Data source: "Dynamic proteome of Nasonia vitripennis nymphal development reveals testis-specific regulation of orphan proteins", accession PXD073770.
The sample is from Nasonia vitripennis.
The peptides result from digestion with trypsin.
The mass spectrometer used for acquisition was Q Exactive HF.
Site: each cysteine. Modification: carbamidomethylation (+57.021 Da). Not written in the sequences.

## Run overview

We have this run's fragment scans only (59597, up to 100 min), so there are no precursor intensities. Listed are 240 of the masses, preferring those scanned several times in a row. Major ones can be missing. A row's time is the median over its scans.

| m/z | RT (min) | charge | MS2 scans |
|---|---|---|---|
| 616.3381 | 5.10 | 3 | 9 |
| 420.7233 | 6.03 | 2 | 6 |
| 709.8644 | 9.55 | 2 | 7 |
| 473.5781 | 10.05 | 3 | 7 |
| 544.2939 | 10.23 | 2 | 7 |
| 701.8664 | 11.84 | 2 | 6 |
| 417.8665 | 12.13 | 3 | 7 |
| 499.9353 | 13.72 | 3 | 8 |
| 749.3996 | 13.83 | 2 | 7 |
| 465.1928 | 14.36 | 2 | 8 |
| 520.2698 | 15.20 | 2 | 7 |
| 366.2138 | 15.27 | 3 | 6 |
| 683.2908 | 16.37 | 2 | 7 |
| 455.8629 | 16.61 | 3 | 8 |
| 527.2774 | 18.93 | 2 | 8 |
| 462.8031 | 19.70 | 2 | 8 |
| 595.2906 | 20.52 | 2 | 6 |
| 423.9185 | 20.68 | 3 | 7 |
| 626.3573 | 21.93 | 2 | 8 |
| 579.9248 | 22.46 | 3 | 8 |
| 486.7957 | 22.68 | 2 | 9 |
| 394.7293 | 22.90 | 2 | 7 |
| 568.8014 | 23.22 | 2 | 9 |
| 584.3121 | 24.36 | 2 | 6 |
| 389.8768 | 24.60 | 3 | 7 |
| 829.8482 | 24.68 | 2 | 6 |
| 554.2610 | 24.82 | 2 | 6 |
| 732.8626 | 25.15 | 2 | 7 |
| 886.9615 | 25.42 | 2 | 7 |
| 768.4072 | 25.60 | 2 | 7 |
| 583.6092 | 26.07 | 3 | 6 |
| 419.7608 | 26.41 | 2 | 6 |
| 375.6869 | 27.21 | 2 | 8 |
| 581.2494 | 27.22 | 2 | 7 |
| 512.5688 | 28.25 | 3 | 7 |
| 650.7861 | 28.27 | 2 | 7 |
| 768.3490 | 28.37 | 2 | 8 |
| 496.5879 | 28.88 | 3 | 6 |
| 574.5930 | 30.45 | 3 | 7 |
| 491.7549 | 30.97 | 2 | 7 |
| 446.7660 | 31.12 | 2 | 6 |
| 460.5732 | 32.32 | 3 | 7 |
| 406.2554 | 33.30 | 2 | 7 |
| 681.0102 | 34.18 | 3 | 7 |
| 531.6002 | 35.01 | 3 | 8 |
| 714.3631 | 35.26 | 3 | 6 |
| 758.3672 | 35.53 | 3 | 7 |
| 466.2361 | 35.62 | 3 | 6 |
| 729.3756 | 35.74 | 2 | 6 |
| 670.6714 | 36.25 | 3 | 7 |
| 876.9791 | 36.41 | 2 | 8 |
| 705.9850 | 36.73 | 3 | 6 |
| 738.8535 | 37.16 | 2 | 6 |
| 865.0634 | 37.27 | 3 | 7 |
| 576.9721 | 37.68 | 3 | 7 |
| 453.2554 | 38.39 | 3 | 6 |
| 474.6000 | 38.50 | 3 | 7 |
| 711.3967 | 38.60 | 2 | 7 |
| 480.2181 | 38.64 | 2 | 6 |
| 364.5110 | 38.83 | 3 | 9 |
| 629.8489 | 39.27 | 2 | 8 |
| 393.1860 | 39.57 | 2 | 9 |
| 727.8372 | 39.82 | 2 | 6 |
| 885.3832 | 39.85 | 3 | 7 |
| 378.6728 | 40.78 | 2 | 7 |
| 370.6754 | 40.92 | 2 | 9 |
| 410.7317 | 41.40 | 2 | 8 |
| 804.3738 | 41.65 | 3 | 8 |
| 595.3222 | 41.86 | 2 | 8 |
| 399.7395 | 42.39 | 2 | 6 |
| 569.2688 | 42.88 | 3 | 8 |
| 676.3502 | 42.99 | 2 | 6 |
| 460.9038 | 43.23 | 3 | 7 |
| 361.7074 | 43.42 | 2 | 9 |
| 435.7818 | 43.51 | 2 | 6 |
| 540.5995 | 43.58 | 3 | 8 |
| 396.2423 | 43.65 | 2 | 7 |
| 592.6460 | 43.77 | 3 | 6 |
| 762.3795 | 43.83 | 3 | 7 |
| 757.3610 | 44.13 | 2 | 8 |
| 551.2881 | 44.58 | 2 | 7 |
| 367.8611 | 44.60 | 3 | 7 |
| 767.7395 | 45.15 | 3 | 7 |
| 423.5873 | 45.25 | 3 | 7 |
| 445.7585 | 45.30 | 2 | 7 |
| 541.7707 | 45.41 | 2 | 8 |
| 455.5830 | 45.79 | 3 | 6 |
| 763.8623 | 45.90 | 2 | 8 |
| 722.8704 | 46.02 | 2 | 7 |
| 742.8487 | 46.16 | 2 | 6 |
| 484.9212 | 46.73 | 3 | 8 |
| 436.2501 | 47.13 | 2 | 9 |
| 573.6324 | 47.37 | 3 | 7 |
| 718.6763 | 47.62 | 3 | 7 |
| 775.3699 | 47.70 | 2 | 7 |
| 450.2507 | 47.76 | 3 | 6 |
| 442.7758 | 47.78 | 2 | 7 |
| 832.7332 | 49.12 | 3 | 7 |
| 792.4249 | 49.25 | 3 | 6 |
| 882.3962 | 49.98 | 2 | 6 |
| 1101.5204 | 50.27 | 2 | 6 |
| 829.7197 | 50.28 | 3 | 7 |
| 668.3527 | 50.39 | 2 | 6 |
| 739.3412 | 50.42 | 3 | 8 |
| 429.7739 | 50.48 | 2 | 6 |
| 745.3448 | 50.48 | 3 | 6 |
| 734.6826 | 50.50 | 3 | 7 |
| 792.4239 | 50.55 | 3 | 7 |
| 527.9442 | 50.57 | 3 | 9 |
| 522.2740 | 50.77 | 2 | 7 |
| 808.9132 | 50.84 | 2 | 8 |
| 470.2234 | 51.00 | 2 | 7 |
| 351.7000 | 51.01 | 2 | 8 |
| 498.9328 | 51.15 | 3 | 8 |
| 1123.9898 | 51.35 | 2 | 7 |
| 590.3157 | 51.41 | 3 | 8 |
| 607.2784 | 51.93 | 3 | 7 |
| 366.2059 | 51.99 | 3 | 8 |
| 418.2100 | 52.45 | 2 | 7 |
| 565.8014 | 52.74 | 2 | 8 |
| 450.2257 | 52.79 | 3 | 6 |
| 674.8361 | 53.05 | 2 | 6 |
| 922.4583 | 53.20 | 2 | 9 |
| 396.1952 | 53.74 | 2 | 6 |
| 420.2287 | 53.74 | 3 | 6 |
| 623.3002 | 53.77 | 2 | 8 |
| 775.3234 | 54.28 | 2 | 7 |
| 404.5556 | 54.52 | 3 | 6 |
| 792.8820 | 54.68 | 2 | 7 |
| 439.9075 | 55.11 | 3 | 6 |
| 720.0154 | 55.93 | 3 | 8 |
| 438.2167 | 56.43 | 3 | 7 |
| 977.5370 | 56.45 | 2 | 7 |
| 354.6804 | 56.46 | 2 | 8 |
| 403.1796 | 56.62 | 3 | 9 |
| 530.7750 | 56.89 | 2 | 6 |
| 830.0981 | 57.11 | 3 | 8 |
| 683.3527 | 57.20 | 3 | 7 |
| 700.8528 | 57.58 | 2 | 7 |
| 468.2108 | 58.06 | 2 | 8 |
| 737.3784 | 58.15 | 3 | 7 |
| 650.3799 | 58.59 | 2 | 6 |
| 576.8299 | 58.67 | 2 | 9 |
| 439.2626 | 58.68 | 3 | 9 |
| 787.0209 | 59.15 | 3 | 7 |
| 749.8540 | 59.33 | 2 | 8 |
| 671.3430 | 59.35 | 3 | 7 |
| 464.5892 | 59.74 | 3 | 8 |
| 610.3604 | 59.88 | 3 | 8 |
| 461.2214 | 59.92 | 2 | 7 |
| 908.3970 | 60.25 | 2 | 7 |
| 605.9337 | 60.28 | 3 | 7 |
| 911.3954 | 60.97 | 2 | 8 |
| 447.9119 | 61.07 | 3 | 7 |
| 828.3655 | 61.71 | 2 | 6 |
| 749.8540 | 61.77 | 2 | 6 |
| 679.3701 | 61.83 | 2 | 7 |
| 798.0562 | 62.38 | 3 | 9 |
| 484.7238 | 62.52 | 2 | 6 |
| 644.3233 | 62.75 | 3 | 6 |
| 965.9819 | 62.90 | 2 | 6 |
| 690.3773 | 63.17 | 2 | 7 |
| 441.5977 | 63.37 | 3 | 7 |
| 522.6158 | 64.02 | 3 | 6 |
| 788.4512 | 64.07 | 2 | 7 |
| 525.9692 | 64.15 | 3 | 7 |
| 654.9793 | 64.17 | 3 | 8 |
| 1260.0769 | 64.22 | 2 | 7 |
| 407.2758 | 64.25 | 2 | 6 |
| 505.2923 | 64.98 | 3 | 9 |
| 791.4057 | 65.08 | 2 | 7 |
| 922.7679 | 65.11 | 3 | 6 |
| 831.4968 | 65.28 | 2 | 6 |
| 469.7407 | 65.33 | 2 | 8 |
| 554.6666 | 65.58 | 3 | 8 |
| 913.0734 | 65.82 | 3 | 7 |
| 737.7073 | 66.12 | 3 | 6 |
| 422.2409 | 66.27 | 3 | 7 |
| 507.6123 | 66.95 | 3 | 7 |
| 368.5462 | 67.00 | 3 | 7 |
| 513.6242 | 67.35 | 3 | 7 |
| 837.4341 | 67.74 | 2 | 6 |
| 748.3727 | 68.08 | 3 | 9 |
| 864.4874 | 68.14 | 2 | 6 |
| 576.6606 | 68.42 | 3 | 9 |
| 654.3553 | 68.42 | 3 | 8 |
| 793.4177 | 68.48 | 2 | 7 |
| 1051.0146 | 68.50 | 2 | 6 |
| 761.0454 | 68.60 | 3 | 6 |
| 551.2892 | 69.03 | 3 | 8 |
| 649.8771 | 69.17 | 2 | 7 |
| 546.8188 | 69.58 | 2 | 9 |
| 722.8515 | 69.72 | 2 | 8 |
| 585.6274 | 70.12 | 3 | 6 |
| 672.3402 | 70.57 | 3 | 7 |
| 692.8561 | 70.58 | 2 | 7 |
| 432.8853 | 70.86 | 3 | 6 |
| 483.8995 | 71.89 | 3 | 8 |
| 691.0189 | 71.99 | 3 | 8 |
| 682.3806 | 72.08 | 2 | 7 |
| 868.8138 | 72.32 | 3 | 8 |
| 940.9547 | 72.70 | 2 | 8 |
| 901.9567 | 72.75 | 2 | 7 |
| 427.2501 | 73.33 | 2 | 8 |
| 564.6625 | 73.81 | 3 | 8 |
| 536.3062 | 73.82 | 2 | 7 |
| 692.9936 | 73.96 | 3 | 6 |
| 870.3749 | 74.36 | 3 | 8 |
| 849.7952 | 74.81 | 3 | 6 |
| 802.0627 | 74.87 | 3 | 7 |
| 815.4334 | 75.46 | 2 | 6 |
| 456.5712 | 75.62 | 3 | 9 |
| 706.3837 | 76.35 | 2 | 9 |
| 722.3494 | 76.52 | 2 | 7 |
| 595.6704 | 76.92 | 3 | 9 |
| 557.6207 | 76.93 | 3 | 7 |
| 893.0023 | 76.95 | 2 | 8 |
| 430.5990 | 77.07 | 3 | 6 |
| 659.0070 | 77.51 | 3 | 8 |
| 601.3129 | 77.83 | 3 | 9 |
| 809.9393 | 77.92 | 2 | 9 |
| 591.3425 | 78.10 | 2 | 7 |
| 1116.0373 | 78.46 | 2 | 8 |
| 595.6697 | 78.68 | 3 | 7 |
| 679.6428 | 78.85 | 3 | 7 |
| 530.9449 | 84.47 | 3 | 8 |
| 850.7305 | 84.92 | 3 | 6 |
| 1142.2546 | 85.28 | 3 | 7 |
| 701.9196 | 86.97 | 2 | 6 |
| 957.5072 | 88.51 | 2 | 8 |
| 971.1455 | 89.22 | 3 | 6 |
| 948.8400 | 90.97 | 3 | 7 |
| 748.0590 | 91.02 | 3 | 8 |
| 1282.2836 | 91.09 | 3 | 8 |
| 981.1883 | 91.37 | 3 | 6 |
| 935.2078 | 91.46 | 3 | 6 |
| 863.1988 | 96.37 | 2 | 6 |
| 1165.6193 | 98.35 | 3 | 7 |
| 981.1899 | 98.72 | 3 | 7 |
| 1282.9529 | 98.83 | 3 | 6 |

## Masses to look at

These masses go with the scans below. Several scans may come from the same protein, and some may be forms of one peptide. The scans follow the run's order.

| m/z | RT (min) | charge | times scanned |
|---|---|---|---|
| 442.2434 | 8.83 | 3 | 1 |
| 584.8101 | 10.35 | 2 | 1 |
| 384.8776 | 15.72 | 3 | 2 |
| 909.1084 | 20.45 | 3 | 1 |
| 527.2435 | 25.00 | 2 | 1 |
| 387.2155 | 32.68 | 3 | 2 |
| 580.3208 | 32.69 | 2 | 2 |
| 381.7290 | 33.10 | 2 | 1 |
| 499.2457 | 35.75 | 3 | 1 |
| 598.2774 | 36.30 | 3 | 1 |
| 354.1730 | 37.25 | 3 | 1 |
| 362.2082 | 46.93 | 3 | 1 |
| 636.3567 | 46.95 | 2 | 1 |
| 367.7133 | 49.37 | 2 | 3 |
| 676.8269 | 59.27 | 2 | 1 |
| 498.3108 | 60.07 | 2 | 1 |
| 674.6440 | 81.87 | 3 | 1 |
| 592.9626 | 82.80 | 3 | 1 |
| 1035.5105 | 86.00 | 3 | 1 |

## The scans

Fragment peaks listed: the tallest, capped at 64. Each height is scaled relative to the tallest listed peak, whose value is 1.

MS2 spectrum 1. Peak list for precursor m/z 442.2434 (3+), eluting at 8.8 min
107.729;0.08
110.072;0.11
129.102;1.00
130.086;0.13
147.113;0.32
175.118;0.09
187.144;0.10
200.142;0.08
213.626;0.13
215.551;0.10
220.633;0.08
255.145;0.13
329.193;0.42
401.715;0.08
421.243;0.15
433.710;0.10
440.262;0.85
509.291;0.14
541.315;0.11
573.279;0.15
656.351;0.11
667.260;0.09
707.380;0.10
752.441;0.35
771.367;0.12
Interpreted peaks: y1 (175.12), b4²⁺ (213.63), y4²⁺ (220.63), y2-NH3 (255.15), b3 (329.19), y4 (440.26), b5 (573.28), y7 (752.44)
First choice: RTAPM(+15.99)PSKPAPR [90%]
Protein: Microtubule-associated protein RP/EB family member 1 (100116194, A0A7M7HB47)

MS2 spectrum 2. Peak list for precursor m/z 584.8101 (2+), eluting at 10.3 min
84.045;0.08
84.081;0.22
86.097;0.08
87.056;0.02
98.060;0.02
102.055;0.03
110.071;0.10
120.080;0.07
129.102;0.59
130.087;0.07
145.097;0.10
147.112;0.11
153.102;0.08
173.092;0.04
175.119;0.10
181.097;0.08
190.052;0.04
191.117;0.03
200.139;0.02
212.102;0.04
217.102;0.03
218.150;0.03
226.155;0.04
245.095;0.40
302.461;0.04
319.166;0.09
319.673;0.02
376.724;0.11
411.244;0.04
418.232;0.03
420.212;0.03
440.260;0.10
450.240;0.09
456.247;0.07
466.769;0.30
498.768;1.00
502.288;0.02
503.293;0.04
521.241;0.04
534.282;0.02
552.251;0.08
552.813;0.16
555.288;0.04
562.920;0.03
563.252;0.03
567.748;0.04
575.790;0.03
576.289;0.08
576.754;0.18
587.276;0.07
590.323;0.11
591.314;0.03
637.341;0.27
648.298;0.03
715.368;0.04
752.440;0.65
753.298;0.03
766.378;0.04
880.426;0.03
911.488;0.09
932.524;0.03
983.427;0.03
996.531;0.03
Compared with scan 1, the neutral mass is about 156.10 Da lighter. Recurring here: scan 1's y1, y4 and y7. Moved by the same mass: scan 1's b3 to 173.09 (b2 here).
Interpreted peaks: imm(K-NH3) (84.08), a2 (145.10), b2 (173.09), y1 (175.12), y7²⁺ (376.72), y4 (440.26), y8²⁺ (450.24), y9-CH4SO²⁺ (466.77), y9²⁺ (498.77), y10-CH4SO²⁺ (502.29), y10²⁺ (534.28), prec-CH4SO²⁺ (552.81), prec-NH3²⁺ (576.29), y7 (752.44), b9-NH3 (880.43), y9-CH4SO (932.52), y9 (996.53)
First choice: TAPM(+15.99)PSKPAPR [98%]
Protein: Microtubule-associated protein RP/EB family member 1 (100116194, A0A7M7HB47)

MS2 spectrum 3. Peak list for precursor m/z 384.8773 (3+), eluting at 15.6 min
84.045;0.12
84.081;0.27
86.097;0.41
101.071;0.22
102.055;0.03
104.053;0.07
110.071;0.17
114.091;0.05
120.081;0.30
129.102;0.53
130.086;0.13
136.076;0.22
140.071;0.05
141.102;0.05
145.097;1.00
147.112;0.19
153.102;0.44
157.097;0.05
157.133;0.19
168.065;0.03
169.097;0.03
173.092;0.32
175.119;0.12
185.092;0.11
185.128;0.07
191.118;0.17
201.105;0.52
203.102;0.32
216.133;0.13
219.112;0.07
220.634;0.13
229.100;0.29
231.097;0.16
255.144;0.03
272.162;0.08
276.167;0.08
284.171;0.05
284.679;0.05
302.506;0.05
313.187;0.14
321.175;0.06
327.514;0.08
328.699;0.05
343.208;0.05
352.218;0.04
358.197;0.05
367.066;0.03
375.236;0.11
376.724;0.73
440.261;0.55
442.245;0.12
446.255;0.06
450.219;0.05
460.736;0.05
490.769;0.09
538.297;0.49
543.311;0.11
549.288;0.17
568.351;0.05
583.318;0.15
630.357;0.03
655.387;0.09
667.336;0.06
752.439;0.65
Against scan 2, the neutral mass is about 16.00 Da lighter. Shared peaks include that scan's b2, y1, y4, y7 and y7²⁺. Shifted by that mass, divided by the ion's charge: that scan's y8²⁺ to 442.25, y9²⁺ to 490.77.
Interpreted peaks: imm(K-NH3) (84.08), imm(M) (104.05), a2 (145.10), b2 (173.09), y1 (175.12), y4²⁺ (220.63), y2-NH3 (255.14), y5-NH3²⁺ (276.17), y5²⁺ (284.68), internal PSK (313.19), y9³⁺ (327.51), y3 (343.21), y7²⁺ (376.72), y4 (440.26), y8²⁺ (442.25), y9²⁺ (490.77), y5 (568.35), y6 (655.39), y7 (752.44)
First choice: TAPMPSKPAPR [99%]
Protein: Microtubule-associated protein RP/EB family member 1 (100116194, A0A7M7HB47)

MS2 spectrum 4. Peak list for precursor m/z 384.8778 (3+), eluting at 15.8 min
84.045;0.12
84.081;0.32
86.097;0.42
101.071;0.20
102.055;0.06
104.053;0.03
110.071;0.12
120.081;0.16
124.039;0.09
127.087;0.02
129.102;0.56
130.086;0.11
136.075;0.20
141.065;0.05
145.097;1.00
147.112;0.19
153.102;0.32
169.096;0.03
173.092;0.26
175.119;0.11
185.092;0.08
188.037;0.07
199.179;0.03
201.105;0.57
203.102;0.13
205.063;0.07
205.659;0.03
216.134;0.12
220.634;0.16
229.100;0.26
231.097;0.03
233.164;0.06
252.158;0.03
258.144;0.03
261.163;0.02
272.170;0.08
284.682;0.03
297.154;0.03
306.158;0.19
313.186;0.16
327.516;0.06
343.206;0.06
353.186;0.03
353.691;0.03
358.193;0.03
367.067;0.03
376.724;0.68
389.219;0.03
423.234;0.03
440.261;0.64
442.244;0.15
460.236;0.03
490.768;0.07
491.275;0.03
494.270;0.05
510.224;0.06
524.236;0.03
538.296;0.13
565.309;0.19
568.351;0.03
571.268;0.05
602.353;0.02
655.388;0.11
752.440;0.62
The same precursor as scan 3 and at about the same time. The peaks in common include that scan's y5, y5²⁺, y6, y7, y7²⁺, y8²⁺, y9²⁺ and y9³⁺.
Interpreted peaks: imm(K-NH3) (84.08), imm(M) (104.05), a2 (145.10), internal AP (169.10), b2 (173.09), y1 (175.12), internal PS (185.09), internal PM-CO (201.11), internal SK (216.13), y4²⁺ (220.63), internal PM (229.10), y2 (272.17), y5²⁺ (284.68), internal PSK (313.19), y9³⁺ (327.52), y3 (343.21), y7²⁺ (376.72), y4-NH3 (423.23), y4 (440.26), y8²⁺ (442.24), y9²⁺ (490.77), y5 (568.35), y6 (655.39), y7 (752.44)
First choice: TAPMPSKPAPR [99%]
Protein: Microtubule-associated protein RP/EB family member 1 (100116194, A0A7M7HB47)

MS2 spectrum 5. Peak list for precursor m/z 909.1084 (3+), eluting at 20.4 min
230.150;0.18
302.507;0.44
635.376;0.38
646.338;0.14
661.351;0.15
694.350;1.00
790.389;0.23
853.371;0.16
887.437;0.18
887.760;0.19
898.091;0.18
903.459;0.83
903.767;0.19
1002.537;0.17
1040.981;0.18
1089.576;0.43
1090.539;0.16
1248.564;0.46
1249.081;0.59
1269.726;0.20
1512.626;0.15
Interpreted peaks: no ion series assigned
First choice: none found

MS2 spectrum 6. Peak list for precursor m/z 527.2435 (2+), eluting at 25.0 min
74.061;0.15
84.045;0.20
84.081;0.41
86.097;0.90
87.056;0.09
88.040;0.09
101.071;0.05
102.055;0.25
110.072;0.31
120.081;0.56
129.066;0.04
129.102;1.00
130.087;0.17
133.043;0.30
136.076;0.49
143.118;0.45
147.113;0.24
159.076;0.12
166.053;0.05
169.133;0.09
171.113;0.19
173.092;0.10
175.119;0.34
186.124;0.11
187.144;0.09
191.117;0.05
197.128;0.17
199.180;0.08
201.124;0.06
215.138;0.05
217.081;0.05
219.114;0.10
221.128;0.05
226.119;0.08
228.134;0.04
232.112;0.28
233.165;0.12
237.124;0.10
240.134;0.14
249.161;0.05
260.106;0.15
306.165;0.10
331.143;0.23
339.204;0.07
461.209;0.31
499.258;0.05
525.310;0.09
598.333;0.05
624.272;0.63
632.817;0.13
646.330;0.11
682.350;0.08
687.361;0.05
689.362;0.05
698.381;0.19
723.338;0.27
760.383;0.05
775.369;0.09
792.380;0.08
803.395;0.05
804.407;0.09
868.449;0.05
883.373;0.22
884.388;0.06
Interpreted peaks: imm(D) (88.04), imm(C(cam)) (133.04), imm(Y) (136.08), a2 (143.12), b2 (171.11), y1 (175.12), b3 (331.14), y5 (461.21), y6 (624.27), y7 (723.34), y8 (883.37)
First choice: AVCVYGGGDR [99%]
Protein: RNA helicase (A0A7M7H7Y5)

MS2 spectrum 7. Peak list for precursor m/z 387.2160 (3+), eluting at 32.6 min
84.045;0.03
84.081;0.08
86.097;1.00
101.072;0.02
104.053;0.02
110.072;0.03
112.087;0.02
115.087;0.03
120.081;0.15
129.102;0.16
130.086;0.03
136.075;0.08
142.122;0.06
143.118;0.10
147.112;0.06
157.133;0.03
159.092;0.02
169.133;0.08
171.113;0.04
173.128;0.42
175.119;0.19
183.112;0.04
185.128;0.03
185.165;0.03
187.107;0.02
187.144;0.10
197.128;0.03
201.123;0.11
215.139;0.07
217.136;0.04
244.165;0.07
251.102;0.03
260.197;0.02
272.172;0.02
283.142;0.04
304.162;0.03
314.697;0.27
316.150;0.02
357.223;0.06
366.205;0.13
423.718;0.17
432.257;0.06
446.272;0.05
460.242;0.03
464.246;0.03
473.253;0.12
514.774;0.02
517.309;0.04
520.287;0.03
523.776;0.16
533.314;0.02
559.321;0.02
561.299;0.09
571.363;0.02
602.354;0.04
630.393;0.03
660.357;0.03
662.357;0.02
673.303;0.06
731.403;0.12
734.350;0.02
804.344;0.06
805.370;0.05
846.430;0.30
Interpreted peaks: imm(E-H2O) (84.05), imm(K-NH3) (84.08), imm(L/I) (86.10), imm(R-NH3) (112.09), internal GL-CO (143.12), internal GL (171.11), internal TV-CO (173.13), y1 (175.12), internal TV-H2O (183.11), a2 (187.14), b2-H2O (197.13), internal TV (201.12), b2 (215.14), y2 (304.16), internal TVD (316.15), y6²⁺ (366.21), y7²⁺ (423.72), y3 (432.26), y8-H2O²⁺ (464.25), y8²⁺ (473.25), y9-H2O²⁺ (514.77), y9²⁺ (523.78), y4 (561.30), y6 (731.40), y7 (846.43)
First choice: ITVDGLEKER [99%]
Protein: Microtubule-associated protein RP/EB family member 1 (100116194, A0A7M7HB47)

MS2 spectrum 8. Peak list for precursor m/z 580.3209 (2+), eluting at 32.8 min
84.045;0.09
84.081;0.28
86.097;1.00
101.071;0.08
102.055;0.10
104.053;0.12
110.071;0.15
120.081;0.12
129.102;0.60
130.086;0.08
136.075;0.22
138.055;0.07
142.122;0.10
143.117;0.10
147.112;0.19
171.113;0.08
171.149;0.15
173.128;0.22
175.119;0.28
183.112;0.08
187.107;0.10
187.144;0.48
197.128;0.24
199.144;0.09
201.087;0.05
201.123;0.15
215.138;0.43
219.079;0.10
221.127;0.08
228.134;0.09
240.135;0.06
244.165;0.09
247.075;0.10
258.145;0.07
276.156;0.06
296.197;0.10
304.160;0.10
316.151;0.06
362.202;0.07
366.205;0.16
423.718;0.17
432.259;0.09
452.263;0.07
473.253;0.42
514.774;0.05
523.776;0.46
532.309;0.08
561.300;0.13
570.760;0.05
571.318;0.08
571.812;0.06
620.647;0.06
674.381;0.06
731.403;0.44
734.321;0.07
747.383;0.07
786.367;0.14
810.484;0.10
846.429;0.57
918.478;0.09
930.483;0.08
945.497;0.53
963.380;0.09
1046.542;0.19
The same neutral mass as scan 7, at another charge and at about the same time. Shared peaks include scan 7's y3, y4, y6, y6²⁺, y7, y7²⁺, y8²⁺ and y9²⁺.
Interpreted peaks: imm(E-H2O) (84.05), imm(K-NH3) (84.08), imm(L/I) (86.10), imm(E) (102.06), internal GL-CO (143.12), internal GL (171.11), internal TV-CO (173.13), y1 (175.12), internal TV-H2O (183.11), a2 (187.14), b2-H2O (197.13), internal TV (201.12), b2 (215.14), internal EK-H2O (240.14), internal EK (258.15), b3-H2O (296.20), y2 (304.16), internal TVD (316.15), y6²⁺ (366.21), y7²⁺ (423.72), y3 (432.26), y8²⁺ (473.25), y9-H2O²⁺ (514.77), y9²⁺ (523.78), y4 (561.30), prec-H2O²⁺ (571.32), y5 (674.38), y6 (731.40), y7 (846.43), y8 (945.50), y9 (1046.54)
First choice: ITVDGLEKER [99%]
Protein: Microtubule-associated protein RP/EB family member 1 (100116194, A0A7M7HB47)

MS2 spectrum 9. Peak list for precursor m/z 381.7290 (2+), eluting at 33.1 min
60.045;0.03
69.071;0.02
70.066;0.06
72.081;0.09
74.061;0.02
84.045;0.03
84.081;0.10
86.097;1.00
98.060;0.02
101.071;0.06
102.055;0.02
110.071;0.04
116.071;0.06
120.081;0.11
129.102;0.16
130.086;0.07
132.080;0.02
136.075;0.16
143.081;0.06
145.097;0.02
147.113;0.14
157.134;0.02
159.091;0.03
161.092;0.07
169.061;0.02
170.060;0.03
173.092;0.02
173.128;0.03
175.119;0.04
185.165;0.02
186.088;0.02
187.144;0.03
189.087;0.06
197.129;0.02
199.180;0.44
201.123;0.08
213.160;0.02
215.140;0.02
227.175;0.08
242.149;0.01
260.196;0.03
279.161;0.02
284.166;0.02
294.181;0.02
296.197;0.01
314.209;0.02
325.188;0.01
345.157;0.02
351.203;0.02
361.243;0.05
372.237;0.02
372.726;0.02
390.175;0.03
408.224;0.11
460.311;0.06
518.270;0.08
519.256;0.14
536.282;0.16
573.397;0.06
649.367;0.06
Interpreted peaks: imm(Q-NH3) (84.05), imm(K-NH3) (84.08), imm(L/I) (86.10), imm(Q) (101.07), imm(F) (120.08), y1-H2O (129.10), y1-NH3 (130.09), y1 (147.11), internal QG (186.09), a2 (199.18), b2 (227.18), internal LQ (242.15), y2 (294.18), y6²⁺ (325.19), y3 (351.20), prec-H2O²⁺ (372.73), internal QGGF (390.18), y4 (408.22), y5-NH3 (519.26), y5 (536.28), y6 (649.37)
First choice: LLQGGFK [99%]
Protein: Microtubule-associated protein RP/EB family member 1 (100116194, A0A7M7HB47)

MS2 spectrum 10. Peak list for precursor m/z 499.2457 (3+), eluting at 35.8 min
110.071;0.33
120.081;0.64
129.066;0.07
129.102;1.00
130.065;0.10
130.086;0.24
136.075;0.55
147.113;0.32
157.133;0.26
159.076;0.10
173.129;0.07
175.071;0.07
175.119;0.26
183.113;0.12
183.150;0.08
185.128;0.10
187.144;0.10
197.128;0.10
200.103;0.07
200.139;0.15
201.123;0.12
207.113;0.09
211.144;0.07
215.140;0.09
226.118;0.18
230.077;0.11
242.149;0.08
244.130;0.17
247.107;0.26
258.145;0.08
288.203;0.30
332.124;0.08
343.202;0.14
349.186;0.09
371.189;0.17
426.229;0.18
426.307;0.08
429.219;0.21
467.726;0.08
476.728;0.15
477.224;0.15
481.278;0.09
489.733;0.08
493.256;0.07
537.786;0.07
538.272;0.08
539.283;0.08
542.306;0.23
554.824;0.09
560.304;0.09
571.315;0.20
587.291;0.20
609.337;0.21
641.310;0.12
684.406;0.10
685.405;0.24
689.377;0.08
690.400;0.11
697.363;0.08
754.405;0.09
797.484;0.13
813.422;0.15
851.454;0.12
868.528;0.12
Interpreted peaks: imm(H) (110.07), y1-H2O (129.10), y1-NH3 (130.09), imm(Y) (136.08), y1 (147.11), y2-H2O (258.15), y6²⁺ (349.19), y9²⁺ (537.79), y5 (560.30), y6 (697.36)
First choice: QYEYTIHVNAEK isolated at M+1 [75%]
Likely co-fragmented peptide: KAILPADLR, 2+, precursor 498.81. Ions: y1 (175.12), b2 (200.14), y2 (288.20), b4 (426.31), y6 (684.41), y7 (797.48), y8 (868.53)

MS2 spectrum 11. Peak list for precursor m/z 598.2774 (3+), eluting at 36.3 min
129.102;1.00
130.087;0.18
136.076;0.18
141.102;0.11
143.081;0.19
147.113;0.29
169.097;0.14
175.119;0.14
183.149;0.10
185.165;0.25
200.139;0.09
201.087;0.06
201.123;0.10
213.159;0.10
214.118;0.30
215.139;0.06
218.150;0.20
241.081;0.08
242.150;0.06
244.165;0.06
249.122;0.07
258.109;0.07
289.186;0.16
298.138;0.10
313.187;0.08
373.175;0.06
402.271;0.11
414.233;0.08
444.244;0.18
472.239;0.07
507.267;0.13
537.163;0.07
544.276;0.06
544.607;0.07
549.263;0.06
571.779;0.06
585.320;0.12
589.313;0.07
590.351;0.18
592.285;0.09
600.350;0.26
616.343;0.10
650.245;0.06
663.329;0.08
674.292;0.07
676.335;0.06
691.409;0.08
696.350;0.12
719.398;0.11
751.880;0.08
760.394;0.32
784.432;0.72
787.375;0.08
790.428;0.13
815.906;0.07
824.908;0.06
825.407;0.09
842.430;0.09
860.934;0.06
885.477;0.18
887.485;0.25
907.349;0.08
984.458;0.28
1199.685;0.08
Interpreted peaks: no ion series assigned
First choice: no confident match

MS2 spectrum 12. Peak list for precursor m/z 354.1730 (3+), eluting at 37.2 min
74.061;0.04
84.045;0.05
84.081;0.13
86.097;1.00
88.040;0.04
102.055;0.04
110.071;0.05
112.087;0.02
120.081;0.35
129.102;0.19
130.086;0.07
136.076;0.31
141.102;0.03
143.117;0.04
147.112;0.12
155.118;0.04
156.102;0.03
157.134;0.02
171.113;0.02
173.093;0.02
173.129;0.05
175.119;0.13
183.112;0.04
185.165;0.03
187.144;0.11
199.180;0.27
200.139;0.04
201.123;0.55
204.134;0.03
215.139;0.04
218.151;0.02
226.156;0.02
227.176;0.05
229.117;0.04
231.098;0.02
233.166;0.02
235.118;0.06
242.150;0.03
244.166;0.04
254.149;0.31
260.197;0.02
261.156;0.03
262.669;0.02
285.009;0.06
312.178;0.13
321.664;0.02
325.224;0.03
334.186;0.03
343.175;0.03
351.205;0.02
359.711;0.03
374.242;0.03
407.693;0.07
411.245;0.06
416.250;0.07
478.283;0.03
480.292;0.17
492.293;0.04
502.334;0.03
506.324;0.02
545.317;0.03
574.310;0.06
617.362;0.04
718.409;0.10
Interpreted peaks: imm(E-H2O) (84.05), imm(L/I) (86.10), a1 (88.04), imm(E) (102.06), imm(H) (110.07), imm(R-NH3) (112.09), imm(Y) (136.08), y1 (175.12), a2 (201.12), b2 (229.12), y2 (312.18), y5-H2O²⁺ (343.18), y6-H2O²⁺ (407.69), y3 (411.25), y4 (574.31)
First choice: DIEEYVHR [98%]
Protein: RNA helicase (A0A7M7H7Y5)
Likely co-fragmented peptide: LILTDKLNK, 3+, precursor 353.23. Ions: y1 (147.11), b2 (227.18), y2 (261.16), y3 (374.24), y4 (502.33), y5 (617.36), y6 (718.41)

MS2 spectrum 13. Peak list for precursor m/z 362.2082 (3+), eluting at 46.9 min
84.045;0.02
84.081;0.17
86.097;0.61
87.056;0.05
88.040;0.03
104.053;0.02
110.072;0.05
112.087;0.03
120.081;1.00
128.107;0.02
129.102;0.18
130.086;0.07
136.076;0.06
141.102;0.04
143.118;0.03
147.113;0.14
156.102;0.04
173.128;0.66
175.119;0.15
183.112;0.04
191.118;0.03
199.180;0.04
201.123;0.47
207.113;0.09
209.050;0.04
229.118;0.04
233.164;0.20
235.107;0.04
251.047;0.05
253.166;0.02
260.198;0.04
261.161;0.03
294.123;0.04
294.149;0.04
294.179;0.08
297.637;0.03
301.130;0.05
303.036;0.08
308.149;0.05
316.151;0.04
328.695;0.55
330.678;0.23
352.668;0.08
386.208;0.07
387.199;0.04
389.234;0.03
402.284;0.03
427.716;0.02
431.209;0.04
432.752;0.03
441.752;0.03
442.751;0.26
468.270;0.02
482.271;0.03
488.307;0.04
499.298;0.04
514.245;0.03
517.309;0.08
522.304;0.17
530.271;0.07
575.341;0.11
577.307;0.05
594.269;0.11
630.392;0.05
Interpreted peaks: imm(L/I) (86.10), imm(D) (88.04), imm(R-NH3) (112.09), a2 (173.13), y1 (175.12), b2-H2O (183.11), b2 (201.12), internal LD (229.12), y5²⁺ (328.70), y6²⁺ (386.21), y3 (387.20), b7-H2O²⁺ (389.23), y7²⁺ (442.75), internal DIRP (482.27), y8²⁺ (499.30)
First choice: SLLDIRPDR [99%]
Protein: RNA helicase (A0A7M7H7Y5)

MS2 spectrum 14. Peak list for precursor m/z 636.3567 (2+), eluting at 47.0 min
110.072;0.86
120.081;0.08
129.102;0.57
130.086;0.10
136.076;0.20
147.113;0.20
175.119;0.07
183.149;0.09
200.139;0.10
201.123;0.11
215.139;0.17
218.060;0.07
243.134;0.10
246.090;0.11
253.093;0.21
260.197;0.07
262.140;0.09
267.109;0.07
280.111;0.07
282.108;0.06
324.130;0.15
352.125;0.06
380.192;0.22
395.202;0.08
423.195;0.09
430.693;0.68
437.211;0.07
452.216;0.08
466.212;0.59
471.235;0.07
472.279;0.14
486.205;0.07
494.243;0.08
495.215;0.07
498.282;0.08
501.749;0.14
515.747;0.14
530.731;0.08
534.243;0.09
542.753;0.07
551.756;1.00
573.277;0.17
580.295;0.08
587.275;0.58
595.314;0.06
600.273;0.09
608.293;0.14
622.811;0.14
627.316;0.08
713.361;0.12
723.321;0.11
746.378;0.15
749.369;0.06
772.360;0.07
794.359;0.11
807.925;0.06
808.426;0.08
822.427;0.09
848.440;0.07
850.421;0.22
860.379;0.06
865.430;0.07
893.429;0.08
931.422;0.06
Interpreted peaks: y1-H2O (129.10), y1-NH3 (130.09), y1 (147.11), b2 (246.09), y2 (262.14), y4 (472.28)
First choice: MNVDKIVPIDK [90%]
Protein: Microtubule-associated protein RP/EB family member 1 (100116194, A0A7M7HB47)

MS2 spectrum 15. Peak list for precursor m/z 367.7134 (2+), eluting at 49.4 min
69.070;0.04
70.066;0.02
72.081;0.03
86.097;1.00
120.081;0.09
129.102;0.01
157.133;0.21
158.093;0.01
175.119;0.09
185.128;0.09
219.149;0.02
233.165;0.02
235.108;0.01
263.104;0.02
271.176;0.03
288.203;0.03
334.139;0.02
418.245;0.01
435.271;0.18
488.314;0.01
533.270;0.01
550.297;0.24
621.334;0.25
Interpreted peaks: no ion series assigned
First choice: unassigned

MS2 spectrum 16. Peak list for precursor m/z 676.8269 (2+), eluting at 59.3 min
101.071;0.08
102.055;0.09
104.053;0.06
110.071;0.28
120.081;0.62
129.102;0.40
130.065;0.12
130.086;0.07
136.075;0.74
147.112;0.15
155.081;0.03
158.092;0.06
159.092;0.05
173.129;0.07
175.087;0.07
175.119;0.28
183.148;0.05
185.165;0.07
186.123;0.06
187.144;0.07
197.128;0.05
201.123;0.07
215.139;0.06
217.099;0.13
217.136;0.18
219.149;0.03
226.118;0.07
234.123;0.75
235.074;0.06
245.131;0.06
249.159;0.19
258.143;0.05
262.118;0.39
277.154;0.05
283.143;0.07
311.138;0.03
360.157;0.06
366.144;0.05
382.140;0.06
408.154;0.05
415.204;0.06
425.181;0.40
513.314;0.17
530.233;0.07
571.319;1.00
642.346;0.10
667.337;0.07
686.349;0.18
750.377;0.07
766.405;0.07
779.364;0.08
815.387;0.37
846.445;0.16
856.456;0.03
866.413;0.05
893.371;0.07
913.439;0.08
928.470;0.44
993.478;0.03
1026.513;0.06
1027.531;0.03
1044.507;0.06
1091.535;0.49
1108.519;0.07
Interpreted peaks: imm(E) (102.06), imm(F) (120.08), imm(Y) (136.08), y1-NH3 (158.09), y1 (175.12), a2 (234.12), b2 (262.12), y5-H2O²⁺ (277.15), internal FY-CO (283.14), internal FY (311.14), b3-NH3 (408.15), b3 (425.18), y5 (571.32), y6 (686.35), y7 (815.39), y8 (928.47), y9 (1091.54)
First choice: NFYIEDPEVAR [99%]
Protein: RNA helicase (A0A7M7H7Y5)

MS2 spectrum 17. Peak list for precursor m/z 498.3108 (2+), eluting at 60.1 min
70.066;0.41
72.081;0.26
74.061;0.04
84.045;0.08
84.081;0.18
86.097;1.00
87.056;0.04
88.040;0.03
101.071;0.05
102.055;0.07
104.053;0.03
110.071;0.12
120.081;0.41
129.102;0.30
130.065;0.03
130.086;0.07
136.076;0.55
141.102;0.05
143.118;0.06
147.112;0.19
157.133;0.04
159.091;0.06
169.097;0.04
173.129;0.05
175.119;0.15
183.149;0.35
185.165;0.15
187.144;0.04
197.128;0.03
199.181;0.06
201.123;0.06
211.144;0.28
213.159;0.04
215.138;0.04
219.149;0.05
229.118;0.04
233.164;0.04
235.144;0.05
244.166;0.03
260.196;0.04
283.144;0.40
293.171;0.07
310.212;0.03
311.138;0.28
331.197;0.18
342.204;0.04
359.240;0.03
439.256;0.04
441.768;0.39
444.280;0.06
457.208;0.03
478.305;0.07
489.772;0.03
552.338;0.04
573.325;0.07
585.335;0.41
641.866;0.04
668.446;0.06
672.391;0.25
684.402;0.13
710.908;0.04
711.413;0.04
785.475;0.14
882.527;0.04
Interpreted peaks: imm(P) (70.07), imm(V) (72.08), imm(E-H2O) (84.05), imm(K-NH3) (84.08), imm(L/I) (86.10), imm(E) (102.06), y1-H2O (129.10), y1-NH3 (130.09), y1 (147.11), a2 (183.15), internal IV-CO (185.17), internal VE-CO (201.12), b2 (211.14), internal IV (213.16), internal VE (229.12), internal PIV (310.21), y3 (331.20), internal IVE (342.20), internal PIVE (439.26), y8²⁺ (441.77), y4 (444.28), b5 (552.34), y5 (573.33), y6 (672.39), y7 (785.48), y8 (882.53)
First choice: LPIVELPSK [99%]
Protein: isoleucine--tRNA ligase (A0A7M6W5J3)

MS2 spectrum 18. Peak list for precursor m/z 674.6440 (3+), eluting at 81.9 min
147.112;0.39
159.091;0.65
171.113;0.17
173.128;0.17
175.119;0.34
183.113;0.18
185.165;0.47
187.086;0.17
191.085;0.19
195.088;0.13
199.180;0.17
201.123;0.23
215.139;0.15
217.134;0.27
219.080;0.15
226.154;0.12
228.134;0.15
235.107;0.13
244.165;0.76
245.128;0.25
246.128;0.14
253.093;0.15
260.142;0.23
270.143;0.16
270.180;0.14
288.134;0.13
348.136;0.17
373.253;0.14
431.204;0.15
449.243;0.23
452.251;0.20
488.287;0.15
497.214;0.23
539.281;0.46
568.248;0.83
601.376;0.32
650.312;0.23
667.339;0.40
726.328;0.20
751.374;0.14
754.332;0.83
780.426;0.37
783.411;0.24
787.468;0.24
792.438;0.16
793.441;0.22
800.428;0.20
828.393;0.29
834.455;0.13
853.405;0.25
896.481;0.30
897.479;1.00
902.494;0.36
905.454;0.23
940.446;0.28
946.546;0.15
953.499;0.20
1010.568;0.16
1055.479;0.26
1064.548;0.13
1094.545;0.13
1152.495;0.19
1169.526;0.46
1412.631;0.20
Interpreted peaks: y1 (147.11), imm(W) (159.09), y3²⁺ (183.11), y2-NH3 (201.12), b2 (253.09), y5²⁺ (270.14), y4 (452.25), b4 (497.21), y5 (539.28), b5 (568.25), y6-NH3 (650.31), y6 (667.34), b6 (754.33), y7 (780.43), b7 (853.41), y8 (940.45), y9 (1055.48), y10-NH3 (1152.50), y10 (1169.53)
First choice: HDMLAWVNDCLQSSFAK [99%]
Protein: Microtubule-associated protein RP/EB family member 1 (100116194, A0A7M7HB47)

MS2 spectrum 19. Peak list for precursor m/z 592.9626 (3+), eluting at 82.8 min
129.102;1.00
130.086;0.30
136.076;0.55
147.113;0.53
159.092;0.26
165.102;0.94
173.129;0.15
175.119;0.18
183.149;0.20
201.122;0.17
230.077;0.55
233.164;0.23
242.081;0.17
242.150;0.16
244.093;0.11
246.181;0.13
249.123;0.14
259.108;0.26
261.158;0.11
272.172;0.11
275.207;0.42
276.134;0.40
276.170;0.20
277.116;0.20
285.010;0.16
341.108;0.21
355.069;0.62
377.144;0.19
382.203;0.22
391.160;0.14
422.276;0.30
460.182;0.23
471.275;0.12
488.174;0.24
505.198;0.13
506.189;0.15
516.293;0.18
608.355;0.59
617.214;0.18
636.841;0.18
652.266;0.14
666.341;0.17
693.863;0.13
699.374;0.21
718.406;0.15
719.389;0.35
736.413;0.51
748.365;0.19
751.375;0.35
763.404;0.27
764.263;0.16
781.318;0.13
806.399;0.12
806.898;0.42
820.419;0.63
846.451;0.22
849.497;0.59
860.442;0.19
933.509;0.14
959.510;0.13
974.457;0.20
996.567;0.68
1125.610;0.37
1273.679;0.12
Interpreted peaks: y1-H2O (129.10), y1-NH3 (130.09), y1 (147.11), imm(W) (159.09), internal DN (230.08), internal FL-CO (233.16), internal LQ (242.15), internal QD (244.09), internal FE-CO (249.12), b2-NH3 (259.11), internal FL (261.16), y2 (275.21), b2 (276.13), internal FE (277.12), internal DNF (377.14), b3 (391.16), y3 (422.28), b4-NH3 (488.17), b4 (505.20), internal DNFE (506.19), y4 (608.36), y9²⁺ (636.84), b5 (652.27), y10²⁺ (693.86), y5-NH3 (719.39), y5 (736.41), y11²⁺ (751.38), b6 (781.32), y12-H2O²⁺ (806.40), y6 (849.50), y7 (996.57), y8 (1125.61)
First choice: FQDNFEFLQWFKK [99%]
Protein: Microtubule-associated protein RP/EB family member 1 (100116194, A0A7M7HB47)
Likely co-fragmented peptide: FKLFFYLGPYQEVK, 3+, precursor 593.66. Ions: y2 (246.18), b2 (276.17), y5 (666.34), y7 (820.42), b6 (846.45), y8 (933.51)

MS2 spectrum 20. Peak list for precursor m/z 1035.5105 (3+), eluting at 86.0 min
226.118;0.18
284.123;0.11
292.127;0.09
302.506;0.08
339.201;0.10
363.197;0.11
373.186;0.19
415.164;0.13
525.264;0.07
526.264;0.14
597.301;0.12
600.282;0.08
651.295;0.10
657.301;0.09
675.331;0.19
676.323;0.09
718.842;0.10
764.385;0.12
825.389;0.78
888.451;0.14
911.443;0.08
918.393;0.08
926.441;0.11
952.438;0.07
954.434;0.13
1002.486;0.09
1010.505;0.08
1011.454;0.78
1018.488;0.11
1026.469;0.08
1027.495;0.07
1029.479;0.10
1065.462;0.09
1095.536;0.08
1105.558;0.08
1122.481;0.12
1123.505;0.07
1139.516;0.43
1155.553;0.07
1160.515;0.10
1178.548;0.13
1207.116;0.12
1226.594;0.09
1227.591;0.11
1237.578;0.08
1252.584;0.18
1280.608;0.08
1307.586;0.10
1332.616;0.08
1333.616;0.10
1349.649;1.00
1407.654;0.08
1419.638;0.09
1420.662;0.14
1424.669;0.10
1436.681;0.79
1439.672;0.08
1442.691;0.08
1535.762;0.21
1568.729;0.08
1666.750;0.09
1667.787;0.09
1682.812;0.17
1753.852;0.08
Interpreted peaks: no ion series assigned
First choice: no confident match

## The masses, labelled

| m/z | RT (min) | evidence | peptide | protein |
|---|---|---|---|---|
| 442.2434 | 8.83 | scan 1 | RTAPM(+15.99)PSKPAPR | Microtubule-associated protein RP/EB family member 1 (A0A7M7HB47) |
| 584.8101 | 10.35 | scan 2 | TAPM(+15.99)PSKPAPR | Microtubule-associated protein RP/EB family member 1 (A0A7M7HB47) |
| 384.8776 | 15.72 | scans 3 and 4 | TAPMPSKPAPR | Microtubule-associated protein RP/EB family member 1 (A0A7M7HB47) |
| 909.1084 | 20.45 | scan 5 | unknown | - |
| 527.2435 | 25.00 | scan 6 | AVCVYGGGDR | RNA helicase (A0A7M7H7Y5) |
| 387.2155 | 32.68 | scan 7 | ITVDGLEKER | Microtubule-associated protein RP/EB family member 1 (A0A7M7HB47) |
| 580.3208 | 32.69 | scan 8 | ITVDGLEKER | Microtubule-associated protein RP/EB family member 1 (A0A7M7HB47) |
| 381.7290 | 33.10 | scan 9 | LLQGGFK | Microtubule-associated protein RP/EB family member 1 (A0A7M7HB47) |
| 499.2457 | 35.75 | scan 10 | QYEYTIHVNAEK isolated at M+1 (uncertain) | - |
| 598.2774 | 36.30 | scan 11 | unknown | - |
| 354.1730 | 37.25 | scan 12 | DIEEYVHR | RNA helicase (A0A7M7H7Y5) |
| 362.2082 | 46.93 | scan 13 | SLLDIRPDR | RNA helicase (A0A7M7H7Y5) |
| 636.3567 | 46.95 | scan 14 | MNVDKIVPIDK | Microtubule-associated protein RP/EB family member 1 (A0A7M7HB47) |
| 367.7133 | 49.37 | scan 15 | unknown | - |
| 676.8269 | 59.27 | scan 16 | NFYIEDPEVAR | RNA helicase (A0A7M7H7Y5) |
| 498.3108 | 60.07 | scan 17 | LPIVELPSK | isoleucine--tRNA ligase (A0A7M6W5J3) |
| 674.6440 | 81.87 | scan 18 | HDMLAWVNDCLQSSFAK | Microtubule-associated protein RP/EB family member 1 (A0A7M7HB47) |
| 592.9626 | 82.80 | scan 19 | FQDNFEFLQWFKK | Microtubule-associated protein RP/EB family member 1 (A0A7M7HB47) |
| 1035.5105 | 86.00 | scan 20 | unknown | - |

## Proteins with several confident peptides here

- Scans 1, 2, 3, 4, 7, 8, 9, 14, 18 and 19: 7 peptides of Microtubule-associated protein RP/EB family member 1 (100116194, A0A7M7HB47). These scans cover residues 18-34, 77-83, 85-95, 101-113, 152-163 and 219-228 of its 284 residues.
- Scans 6, 12, 13 and 16: 4 peptides of RNA helicase (A0A7M7H7Y5). These scans cover residues 205-215, 361-370, 428-436 and 582-589 of its 698 residues.